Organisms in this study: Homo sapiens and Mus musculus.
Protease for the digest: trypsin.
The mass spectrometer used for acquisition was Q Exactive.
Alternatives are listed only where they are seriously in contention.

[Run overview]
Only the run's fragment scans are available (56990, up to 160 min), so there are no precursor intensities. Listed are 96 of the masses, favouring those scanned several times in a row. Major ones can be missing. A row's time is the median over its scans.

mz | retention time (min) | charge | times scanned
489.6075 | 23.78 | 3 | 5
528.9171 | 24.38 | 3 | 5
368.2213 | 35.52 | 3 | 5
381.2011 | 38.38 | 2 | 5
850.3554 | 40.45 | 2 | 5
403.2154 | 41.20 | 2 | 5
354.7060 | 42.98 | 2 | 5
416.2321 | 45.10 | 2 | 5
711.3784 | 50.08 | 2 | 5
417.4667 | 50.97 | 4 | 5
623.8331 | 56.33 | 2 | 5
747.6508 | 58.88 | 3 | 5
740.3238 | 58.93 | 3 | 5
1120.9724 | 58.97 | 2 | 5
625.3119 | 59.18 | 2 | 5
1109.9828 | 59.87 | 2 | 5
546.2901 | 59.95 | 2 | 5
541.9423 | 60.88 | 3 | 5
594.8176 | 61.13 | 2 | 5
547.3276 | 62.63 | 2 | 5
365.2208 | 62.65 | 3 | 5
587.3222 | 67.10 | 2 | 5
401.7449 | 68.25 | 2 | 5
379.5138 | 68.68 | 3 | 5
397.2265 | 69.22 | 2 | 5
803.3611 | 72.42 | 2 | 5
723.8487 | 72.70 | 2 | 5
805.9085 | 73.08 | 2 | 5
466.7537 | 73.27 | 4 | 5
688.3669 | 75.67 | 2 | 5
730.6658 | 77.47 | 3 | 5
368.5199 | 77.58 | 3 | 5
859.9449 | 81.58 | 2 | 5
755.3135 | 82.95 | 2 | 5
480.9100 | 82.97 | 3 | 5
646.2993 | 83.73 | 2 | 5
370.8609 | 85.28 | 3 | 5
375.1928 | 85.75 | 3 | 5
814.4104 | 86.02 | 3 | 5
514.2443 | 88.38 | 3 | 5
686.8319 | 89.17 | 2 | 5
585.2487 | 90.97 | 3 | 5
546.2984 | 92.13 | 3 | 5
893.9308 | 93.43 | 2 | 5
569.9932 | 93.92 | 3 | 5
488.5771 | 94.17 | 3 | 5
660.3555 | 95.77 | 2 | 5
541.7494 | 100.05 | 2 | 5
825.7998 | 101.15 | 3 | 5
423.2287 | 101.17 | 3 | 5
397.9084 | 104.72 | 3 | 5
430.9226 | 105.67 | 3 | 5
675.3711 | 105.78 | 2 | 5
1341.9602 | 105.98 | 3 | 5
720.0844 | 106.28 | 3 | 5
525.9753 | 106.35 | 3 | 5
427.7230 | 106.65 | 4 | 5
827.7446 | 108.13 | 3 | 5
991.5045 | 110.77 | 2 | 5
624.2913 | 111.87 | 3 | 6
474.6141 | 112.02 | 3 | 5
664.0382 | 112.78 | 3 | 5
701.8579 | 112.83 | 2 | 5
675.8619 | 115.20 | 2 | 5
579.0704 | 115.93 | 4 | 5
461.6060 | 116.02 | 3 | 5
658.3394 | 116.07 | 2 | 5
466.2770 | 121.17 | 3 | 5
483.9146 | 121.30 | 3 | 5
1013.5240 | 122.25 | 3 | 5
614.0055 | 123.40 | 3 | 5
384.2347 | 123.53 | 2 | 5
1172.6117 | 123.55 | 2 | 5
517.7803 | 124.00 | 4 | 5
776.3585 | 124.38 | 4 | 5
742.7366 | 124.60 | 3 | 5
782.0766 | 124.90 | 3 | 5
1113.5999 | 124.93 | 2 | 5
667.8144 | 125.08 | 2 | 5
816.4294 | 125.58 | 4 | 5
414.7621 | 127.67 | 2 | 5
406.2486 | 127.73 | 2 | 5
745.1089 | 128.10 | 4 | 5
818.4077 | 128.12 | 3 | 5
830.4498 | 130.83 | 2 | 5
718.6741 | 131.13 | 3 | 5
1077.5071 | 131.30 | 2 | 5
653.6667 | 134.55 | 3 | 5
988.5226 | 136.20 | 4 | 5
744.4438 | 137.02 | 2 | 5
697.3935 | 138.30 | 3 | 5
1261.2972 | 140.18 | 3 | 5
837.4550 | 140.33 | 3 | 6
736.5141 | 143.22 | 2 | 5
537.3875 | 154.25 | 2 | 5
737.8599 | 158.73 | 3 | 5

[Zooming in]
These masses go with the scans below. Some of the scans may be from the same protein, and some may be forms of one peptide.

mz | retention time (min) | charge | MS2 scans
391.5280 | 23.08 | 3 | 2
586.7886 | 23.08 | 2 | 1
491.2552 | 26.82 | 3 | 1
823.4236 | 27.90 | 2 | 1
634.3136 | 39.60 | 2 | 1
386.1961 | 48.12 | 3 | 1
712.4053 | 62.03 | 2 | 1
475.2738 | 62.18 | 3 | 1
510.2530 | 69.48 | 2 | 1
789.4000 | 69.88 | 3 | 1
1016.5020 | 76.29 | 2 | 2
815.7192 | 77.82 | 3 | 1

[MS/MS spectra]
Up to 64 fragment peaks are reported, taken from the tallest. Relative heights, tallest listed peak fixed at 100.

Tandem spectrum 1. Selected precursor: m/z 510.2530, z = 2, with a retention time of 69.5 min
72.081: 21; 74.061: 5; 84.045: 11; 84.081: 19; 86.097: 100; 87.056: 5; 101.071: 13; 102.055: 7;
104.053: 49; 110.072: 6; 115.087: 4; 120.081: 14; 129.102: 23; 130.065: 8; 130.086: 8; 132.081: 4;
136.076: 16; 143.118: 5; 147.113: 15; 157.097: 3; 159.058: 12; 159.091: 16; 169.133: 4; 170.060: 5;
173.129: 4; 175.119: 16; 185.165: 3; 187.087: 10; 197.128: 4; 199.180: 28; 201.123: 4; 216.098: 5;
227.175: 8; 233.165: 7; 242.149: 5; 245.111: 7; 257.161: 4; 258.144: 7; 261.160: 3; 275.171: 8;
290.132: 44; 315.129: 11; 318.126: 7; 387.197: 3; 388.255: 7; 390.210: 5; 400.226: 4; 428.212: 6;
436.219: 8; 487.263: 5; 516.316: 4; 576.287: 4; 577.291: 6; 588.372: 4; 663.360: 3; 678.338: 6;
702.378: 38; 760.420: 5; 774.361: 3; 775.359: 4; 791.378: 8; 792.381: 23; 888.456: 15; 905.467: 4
Best hit: MWGEQLQK (high)
Protein: Synaptojanin-2 (SYNJ2, O15056)
Peaks accounted for: 86.097 immonium L/I, 104.053 immonium M, 290.132 a2, 702.378 y6, 129.102 y1-H2O, 84.081 immonium K-NH3, 159.091 immonium W, 888.456 y7, 147.113 y1, 101.071 immonium Q, 84.045 immonium E-H2O, 315.129 internal-GEQ, 130.086 y1-NH3, 275.171 y2, 436.219 y7-NH3^2, 388.255 y3, 102.055 immonium E, 318.126 b2, 258.144 y2-NH3, 428.212 internal-GEQL, 242.149 internal-QL, 257.161 y2-H2O, 516.316 y4

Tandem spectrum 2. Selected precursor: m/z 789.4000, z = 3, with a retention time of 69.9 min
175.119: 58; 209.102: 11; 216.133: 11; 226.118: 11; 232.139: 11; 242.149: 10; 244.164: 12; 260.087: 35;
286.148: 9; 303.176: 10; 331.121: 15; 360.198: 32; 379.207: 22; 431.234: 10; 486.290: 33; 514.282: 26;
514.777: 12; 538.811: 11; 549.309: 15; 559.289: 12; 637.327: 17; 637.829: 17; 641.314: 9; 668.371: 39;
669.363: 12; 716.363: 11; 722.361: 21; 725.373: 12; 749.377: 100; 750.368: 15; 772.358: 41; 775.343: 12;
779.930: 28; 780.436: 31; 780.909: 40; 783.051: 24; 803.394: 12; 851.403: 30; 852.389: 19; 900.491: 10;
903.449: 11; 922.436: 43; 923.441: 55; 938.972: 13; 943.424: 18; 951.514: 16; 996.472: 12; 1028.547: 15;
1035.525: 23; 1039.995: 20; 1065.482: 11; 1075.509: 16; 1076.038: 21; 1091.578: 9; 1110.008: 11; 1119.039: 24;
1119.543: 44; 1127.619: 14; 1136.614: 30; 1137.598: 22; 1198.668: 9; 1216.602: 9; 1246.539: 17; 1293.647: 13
Best hit: KSASDASISSGTHGQYSILQTAR isolated at M+1 (high)
Protein: Synaptojanin-2 (SYNJ2, O15056)
Peaks accounted for: 175.119 y1, 1119.543 y22^2 13C, 1136.614 y10, 1119.039 y22^2, 783.051 precursor-H2O^3, 1039.995 y20^2, 637.829 y11^2 13C, 637.327 y11^2, 951.514 y8, 1075.509 y21^2, 938.972 y18^2, 803.394 y15^2, 996.472 y19^2, 903.449 y17^2, 216.133 b2, 1110.008 y22-H2O^2, 716.363 y13^2

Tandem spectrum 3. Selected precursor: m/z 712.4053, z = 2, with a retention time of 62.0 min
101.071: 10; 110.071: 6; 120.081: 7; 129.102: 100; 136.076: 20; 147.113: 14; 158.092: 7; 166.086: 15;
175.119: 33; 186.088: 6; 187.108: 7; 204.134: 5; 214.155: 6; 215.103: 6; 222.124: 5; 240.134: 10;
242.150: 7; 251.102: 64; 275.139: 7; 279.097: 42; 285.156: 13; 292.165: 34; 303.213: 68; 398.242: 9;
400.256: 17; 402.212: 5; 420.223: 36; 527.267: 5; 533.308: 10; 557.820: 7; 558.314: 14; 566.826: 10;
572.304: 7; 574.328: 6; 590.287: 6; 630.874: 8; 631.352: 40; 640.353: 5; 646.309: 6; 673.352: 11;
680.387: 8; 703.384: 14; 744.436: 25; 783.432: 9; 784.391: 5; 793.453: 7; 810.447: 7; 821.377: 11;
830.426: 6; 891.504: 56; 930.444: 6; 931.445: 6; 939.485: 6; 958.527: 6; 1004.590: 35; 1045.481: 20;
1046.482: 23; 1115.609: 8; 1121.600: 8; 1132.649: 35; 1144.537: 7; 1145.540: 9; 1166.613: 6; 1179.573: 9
Best hit: YKQIFLGGVDKR (high)
Protein: ADP/ATP translocase 2 (SLC25A5, P05141)
Peaks accounted for: 303.213 y2, 891.504 y8, 631.352 y6, 420.223 b3, 1004.590 y9, 1132.649 y10, 292.165 b2, 175.119 y1, 744.436 y7, 136.076 immonium Y, 558.314 y10-NH3^2, 101.071 immonium Q, 566.826 y10^2, 533.308 b4, 630.874 y11^2, 1115.609 y10-NH3, 1121.600 b10, 242.150 internal-QI, 557.820 y10-H2O^2, 275.139 b2-NH3, 187.108 internal-VD-CO, 793.453 b6, 120.081 immonium F, 158.092 y1-NH3, 214.155 internal-QI-CO, 215.103 internal-VD, 574.328 y5, 402.212 b3-H2O

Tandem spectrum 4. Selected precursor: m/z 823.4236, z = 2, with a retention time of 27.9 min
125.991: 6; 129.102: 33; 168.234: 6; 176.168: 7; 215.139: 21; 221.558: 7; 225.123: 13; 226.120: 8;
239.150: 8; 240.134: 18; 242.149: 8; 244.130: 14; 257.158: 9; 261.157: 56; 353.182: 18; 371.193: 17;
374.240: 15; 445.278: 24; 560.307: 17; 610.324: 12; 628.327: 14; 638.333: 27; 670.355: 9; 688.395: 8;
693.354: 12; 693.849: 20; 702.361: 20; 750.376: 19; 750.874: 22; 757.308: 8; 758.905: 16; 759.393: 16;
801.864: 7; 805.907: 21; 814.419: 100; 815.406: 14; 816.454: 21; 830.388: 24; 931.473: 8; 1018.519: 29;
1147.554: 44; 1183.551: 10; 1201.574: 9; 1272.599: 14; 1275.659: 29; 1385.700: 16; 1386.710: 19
Best hit: ELQKESDQKDALNK (high)
Protein: Formin-binding protein 1-like (FNBP1L, Q5T0N5)
Peaks accounted for: 814.419 precursor-H2O^2, 261.157 y2, 1147.554 y10, 129.102 y1-H2O, 1275.659 y11, 1018.519 y9, 638.333 y11^2, 445.278 y4, 830.388 b7, 750.874 b13^2 13C, 215.139 a2, 816.454 y7, 702.361 y12^2, 693.849 y12-NH3^2, 750.376 b13^2, 1386.710 y12-NH3, 353.182 b3-H2O, 371.193 b3, 560.307 y5, 758.905 y13^2, 1385.700 b12, 374.240 y3, 1272.599 b11, 244.130 y2-NH3, 628.327 b5, 225.123 b2-H2O, 610.324 b5-H2O, 693.354 b12^2, 1183.551 b10-H2O, 1201.574 b10, 931.473 y8, 688.395 y6, 242.149 internal-LQ

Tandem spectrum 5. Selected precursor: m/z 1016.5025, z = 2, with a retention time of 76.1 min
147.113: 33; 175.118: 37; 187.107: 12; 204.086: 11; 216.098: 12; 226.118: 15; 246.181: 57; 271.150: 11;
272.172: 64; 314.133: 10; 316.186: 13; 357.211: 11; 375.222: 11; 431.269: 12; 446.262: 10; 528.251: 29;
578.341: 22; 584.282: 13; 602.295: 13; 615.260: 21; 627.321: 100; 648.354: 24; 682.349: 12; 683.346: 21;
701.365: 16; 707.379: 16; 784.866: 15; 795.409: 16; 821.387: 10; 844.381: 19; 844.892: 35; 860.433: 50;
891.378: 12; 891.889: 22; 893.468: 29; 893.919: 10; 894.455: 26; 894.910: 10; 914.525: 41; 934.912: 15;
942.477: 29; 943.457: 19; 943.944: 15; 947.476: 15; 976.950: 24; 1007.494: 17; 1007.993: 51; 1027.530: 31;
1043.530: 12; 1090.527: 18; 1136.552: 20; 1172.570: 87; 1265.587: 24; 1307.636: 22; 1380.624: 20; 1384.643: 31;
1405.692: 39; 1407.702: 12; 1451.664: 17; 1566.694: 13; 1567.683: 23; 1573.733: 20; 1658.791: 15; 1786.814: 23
Best hit: NRQEVPAFTEPDTTAEVK (high)
Protein: Activating signal cointegrator 1 (TRIP4, Q15650)
Peaks accounted for: 627.321 b5, 1172.570 b10, 246.181 y2, 1007.993 precursor-NH3^2, 860.433 y8, 1405.692 y13, 147.113 y1, 1384.643 b12, 942.477 b8, 528.251 b4, 648.354 y6, 1786.814 b16, 615.260 internal-PDTTAE, 943.457 b17^2, 1090.527 y10, 1007.494 precursor-H2O^2, 795.409 b7, 784.866 b14-H2O^2, 1043.530 b9, 271.150 b2, 357.211 y3-H2O, 375.222 y3, 893.919 b16^2, 314.133 internal-PDT, 446.262 y4

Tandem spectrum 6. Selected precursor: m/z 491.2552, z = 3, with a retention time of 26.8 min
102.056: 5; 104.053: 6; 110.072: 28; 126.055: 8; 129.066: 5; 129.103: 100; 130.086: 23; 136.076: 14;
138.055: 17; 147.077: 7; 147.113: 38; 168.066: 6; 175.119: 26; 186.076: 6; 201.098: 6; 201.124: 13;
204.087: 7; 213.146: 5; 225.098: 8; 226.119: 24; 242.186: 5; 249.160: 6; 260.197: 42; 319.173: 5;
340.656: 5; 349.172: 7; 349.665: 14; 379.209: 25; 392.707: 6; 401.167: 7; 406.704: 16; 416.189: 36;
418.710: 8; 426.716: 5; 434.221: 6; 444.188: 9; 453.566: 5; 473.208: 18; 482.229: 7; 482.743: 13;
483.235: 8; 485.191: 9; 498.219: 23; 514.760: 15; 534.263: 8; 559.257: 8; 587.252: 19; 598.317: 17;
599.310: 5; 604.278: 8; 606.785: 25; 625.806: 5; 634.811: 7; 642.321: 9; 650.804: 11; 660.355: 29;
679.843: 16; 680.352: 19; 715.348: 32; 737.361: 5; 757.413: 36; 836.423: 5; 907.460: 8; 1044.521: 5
Best hit: RSGN(deam)GNKPPSTDLK (high)
Protein: Ras-related protein Rab-13 (RAB13, P51153)
Peaks accounted for: 129.103 y1-H2O, 260.197 y2, 147.113 y1, 416.189 b4, 757.413 y7, 715.348 b7, 660.355 y6, 606.785 b12^2, 379.209 y7^2, 130.086 y1-NH3, 498.219 internal-PPSTD, 587.252 b6, 473.208 b5, 406.704 b8^2, 349.665 b7-NH3^2, 559.257 a6, 401.167 internal-PSTD, 349.172 b7-H2O^2, 242.186 y2-H2O

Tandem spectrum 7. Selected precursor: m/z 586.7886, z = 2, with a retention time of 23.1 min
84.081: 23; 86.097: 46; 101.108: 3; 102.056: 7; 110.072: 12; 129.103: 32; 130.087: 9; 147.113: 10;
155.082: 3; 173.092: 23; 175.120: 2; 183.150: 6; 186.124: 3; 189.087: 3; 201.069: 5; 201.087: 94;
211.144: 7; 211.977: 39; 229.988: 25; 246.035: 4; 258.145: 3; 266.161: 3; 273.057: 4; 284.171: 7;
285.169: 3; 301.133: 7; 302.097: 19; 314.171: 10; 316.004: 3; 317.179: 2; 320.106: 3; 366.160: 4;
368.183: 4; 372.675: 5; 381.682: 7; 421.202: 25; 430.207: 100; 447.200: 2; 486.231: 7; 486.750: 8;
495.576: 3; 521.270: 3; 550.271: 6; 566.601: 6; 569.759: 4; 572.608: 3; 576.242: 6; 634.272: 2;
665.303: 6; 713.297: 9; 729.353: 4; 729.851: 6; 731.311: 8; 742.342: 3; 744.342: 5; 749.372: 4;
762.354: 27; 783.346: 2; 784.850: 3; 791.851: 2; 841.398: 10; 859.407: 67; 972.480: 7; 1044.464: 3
Best hit: AELPPDHEHK (high)
Protein: Synaptojanin-2 (SYNJ2, O15056)
Peaks accounted for: 430.207 y7^2, 201.087 b2, 859.407 y7, 86.097 immonium L/I, 129.103 y1-H2O, 762.354 y6, 421.202 y7-H2O^2, 84.081 immonium K-NH3, 173.092 a2, 110.072 immonium H, 314.171 b3, 147.113 y1, 841.398 y7-H2O, 130.087 y1-NH3, 713.297 internal-PPDHEH, 486.750 y8^2, 284.171 y2, 102.056 immonium E, 381.682 y6^2, 211.144 internal-LP, 550.271 y4, 576.242 internal-PPDHE, 183.150 internal-LP-CO, 665.303 y5, 744.342 y6-H2O, 372.675 y6-H2O^2, 266.161 y2-H2O, 101.108 immonium K, 447.200 internal-PPDH

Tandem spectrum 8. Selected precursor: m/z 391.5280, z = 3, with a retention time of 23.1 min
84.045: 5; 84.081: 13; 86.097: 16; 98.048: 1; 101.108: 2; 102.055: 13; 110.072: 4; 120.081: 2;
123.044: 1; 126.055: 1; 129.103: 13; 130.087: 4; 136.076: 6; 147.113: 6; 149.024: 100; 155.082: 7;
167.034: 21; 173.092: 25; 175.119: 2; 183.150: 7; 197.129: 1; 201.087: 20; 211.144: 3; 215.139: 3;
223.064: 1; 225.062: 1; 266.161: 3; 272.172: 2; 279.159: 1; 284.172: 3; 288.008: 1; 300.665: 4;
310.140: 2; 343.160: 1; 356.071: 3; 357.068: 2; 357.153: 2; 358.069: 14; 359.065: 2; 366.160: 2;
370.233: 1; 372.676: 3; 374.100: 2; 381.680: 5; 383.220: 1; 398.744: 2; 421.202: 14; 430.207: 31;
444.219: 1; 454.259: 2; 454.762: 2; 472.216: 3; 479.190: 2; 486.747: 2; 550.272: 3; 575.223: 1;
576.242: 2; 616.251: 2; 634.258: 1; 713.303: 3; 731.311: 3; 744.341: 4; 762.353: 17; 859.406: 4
Same neutral mass as scan 7, in a different charge state and at about the same time. The peaks in common include scan 7's y1, y2, y4, y6, y6^2, y7, y7^2 and y8^2.
Best hit: AELPPDHEHK (high)
Protein: Synaptojanin-2 (SYNJ2, O15056)
Peaks accounted for: 430.207 y7^2, 173.092 a2, 201.087 b2, 762.353 y6, 86.097 immonium L/I, 421.202 y7-H2O^2, 102.055 immonium E, 84.081 immonium K-NH3, 129.103 y1-H2O, 147.113 y1, 84.045 immonium E-H2O, 381.680 y6^2, 859.406 y7, 110.072 immonium H, 744.341 y6-H2O, 130.087 y1-NH3, 284.172 y2, 713.303 internal-PPDHEH, 372.676 y6-H2O^2, 266.161 y2-H2O, 550.272 y4, 616.251 internal-PDHEH, 576.242 internal-PPDHE, 310.140 internal-PPD, 486.747 y8^2, 479.190 internal-PDHE, 101.108 immonium K

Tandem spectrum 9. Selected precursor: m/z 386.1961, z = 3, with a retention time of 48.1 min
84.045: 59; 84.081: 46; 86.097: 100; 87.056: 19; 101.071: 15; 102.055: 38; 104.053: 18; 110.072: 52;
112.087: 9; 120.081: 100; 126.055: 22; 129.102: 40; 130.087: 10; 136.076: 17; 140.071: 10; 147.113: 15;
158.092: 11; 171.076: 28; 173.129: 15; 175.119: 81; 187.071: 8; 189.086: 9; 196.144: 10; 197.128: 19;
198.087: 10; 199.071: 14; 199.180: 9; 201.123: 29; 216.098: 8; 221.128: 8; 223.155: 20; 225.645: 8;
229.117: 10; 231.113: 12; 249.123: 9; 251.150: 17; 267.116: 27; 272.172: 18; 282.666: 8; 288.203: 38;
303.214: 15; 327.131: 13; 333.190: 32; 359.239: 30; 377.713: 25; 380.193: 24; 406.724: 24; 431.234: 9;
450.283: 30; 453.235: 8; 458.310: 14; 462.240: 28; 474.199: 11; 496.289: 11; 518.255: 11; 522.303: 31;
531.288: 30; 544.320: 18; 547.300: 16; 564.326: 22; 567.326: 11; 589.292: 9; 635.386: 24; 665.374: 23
Best hit: QSEFTNFKR (high)
Protein: Synaptojanin-2 (SYNJ2, O15056)
Peaks accounted for: 120.081 immonium F, 175.119 y1, 84.045 immonium E-H2O, 84.081 immonium K-NH3, 102.055 immonium E, 333.190 y5^2, 450.283 y3, 462.240 y7-H2O^2, 406.724 y6^2, 380.193 precursor-H2O^3, 665.374 y5, 564.326 y4, 87.056 immonium N, 547.300 y4-NH3, 101.071 a1, 303.214 y2, 199.071 b2-NH3, 327.131 b3-H2O, 158.092 y1-NH3, 474.199 b4-H2O, 198.087 b2-H2O, 112.087 immonium R-NH3, 282.666 y4^2, 225.645 y3^2, 216.098 b2

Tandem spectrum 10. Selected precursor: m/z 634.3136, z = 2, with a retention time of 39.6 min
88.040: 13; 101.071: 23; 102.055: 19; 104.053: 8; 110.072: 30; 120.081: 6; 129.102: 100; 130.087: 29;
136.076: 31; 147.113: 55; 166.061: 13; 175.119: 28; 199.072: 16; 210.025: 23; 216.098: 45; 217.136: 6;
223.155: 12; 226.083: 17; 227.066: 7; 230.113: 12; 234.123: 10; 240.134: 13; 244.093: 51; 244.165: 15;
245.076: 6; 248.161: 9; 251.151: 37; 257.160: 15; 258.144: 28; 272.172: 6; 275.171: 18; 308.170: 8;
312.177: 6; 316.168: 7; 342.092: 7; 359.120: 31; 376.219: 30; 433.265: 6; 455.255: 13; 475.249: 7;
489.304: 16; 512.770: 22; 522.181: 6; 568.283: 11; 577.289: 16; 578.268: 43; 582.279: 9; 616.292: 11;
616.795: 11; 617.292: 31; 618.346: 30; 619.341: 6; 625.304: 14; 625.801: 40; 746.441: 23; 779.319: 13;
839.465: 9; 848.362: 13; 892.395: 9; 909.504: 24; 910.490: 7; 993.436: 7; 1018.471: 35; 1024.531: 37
Best hit: NEDYKEITQK (high)
Protein: Synaptojanin-2 (SYNJ2, O15056)
Peaks accounted for: 129.102 y1-H2O, 147.113 y1, 244.093 b2, 216.098 a2, 625.801 precursor-NH3^2, 1024.531 y8, 359.120 b3, 136.076 immonium Y, 376.219 y3, 618.346 y5, 130.087 y1-NH3, 258.144 y2-NH3, 909.504 y7, 746.441 y6, 101.071 immonium Q, 512.770 y8^2, 102.055 immonium E, 275.171 y2, 226.083 b2-H2O, 577.289 y9^2, 489.304 y4, 257.160 y2-H2O, 625.304 precursor-H2O^2, 779.319 b6, 455.255 y7^2, 88.040 immonium D, 230.113 internal-TQ, 568.283 y9-H2O^2, 342.092 b3-NH3, 227.066 b2-NH3, 522.181 b4, 245.076 internal-ED
Probably mixed in: LHGLDEEAEQK (2+, m/z 634.81): 251.151 b2, 308.170 b3, 475.249 y4, 848.362 y7, 1018.471 y9

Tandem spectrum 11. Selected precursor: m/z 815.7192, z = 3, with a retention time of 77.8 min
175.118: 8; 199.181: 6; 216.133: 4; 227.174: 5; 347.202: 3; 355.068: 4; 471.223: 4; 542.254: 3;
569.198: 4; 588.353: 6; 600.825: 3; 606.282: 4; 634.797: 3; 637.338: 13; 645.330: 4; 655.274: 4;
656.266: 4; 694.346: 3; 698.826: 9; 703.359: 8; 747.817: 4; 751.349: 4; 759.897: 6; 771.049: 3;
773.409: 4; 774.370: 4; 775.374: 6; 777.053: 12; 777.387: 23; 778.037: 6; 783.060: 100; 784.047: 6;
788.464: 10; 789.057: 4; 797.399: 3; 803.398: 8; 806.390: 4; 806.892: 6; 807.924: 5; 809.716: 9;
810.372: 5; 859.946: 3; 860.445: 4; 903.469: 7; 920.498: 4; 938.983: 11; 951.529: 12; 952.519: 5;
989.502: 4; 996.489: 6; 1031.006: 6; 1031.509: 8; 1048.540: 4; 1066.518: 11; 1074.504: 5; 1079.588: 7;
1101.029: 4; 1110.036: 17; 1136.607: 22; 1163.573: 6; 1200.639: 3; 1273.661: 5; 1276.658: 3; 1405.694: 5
Best hit: KSAS(ph)DASISSGTHGQYSILQTAR (fairly high)
Protein: Synaptojanin-2 (SYNJ2, O15056)
Peaks accounted for: 783.060 precursor-H3PO4^3, 1136.607 y10, 1110.036 y22-H3PO4^2, 637.338 y11^2, 951.529 y8, 1066.518 y21-H3PO4^2, 938.983 y18^2, 788.464 y7, 809.716 precursor-H2O^3, 698.826 b15-H3PO4^2, 803.398 y15^2, 1031.509 y20-H3PO4^2 13C, 175.118 y1, 1079.588 y9, 903.469 y17^2, 996.489 y19^2, 759.897 y14^2, 588.353 y5, 1031.006 y20-H3PO4^2, 199.181 internal-IL-CO, 227.174 internal-IL, 1273.661 y11, 1074.504 b12-H3PO4, 471.223 b5-H3PO4, 216.133 b2, 655.274 b13^2, 860.445 y16^2 13C, 606.282 b13-H3PO4^2, 747.817 b15^2, 569.198 b5, 347.202 y3, 859.946 y16^2, 542.254 b6-H3PO4, 634.797 b14-H3PO4^2

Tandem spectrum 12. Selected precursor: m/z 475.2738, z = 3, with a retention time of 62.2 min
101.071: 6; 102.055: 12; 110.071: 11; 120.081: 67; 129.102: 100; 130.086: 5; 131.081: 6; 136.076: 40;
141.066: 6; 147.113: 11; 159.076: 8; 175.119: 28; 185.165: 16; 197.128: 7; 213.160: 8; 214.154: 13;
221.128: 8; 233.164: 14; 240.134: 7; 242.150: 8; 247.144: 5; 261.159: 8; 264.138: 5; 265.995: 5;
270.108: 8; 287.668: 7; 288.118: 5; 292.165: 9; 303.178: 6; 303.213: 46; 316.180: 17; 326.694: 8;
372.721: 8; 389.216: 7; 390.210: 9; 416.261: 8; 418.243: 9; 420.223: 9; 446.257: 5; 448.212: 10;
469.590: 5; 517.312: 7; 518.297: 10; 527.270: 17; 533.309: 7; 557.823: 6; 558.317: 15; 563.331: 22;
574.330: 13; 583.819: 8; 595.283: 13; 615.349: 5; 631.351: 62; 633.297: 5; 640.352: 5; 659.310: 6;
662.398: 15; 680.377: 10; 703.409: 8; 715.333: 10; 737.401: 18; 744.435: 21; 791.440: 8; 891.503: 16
The same neutral mass as scan 3, in a different charge state and at about the same time. Recurring here: scan 3's b3, b4, y1, y2, y5, y6, y7 and y8.
Best hit: YKQIFLGGVDKR (high)
Protein: ADP/ATP translocase 2 (SLC25A5, P05141)
Peaks accounted for: 120.081 immonium F, 631.351 y6, 303.213 y2, 136.076 immonium Y, 175.119 y1, 744.435 y7, 316.180 y6^2, 891.503 y8, 558.317 y10-NH3^2, 233.164 internal-IF-CO, 574.330 y5, 214.154 internal-QI-CO, 680.377 b5, 292.165 b2, 418.243 y3, 420.223 b3, 261.159 internal-IF, 372.721 y7^2, 242.150 internal-QI, 389.216 internal-QIF, 287.668 y5^2, 533.309 b4, 517.312 y4, 101.071 immonium Q, 557.823 y10-H2O^2, 446.257 y8^2

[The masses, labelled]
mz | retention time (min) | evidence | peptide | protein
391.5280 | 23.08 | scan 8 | AELPPDHEHK | SYNJ2
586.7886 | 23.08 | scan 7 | AELPPDHEHK | SYNJ2
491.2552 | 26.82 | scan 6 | RSGN(deam)GNKPPSTDLK | RAB13
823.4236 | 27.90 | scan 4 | ELQKESDQKDALNK | FNBP1L
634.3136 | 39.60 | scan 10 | NEDYKEITQK | SYNJ2
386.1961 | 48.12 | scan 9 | QSEFTNFKR | SYNJ2
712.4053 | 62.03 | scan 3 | YKQIFLGGVDKR | SLC25A5
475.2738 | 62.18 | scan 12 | YKQIFLGGVDKR | SLC25A5
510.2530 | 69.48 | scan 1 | MWGEQLQK | SYNJ2
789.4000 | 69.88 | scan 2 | KSASDASISSGTHGQYSILQTAR isolated at M+1 | SYNJ2
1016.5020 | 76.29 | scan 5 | NRQEVPAFTEPDTTAEVK | TRIP4
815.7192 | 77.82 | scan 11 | KSAS(ph)DASISSGTHGQYSILQTAR | SYNJ2

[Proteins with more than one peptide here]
- Scans 1, 2, 7, 8, 9, 10 and 11: 5 peptides of Synaptojanin-2 (SYNJ2, O15056). These scans cover residues 521-529, 606-613, 697-706, 1121-1143 and 1461-1470 of its 1496 residues.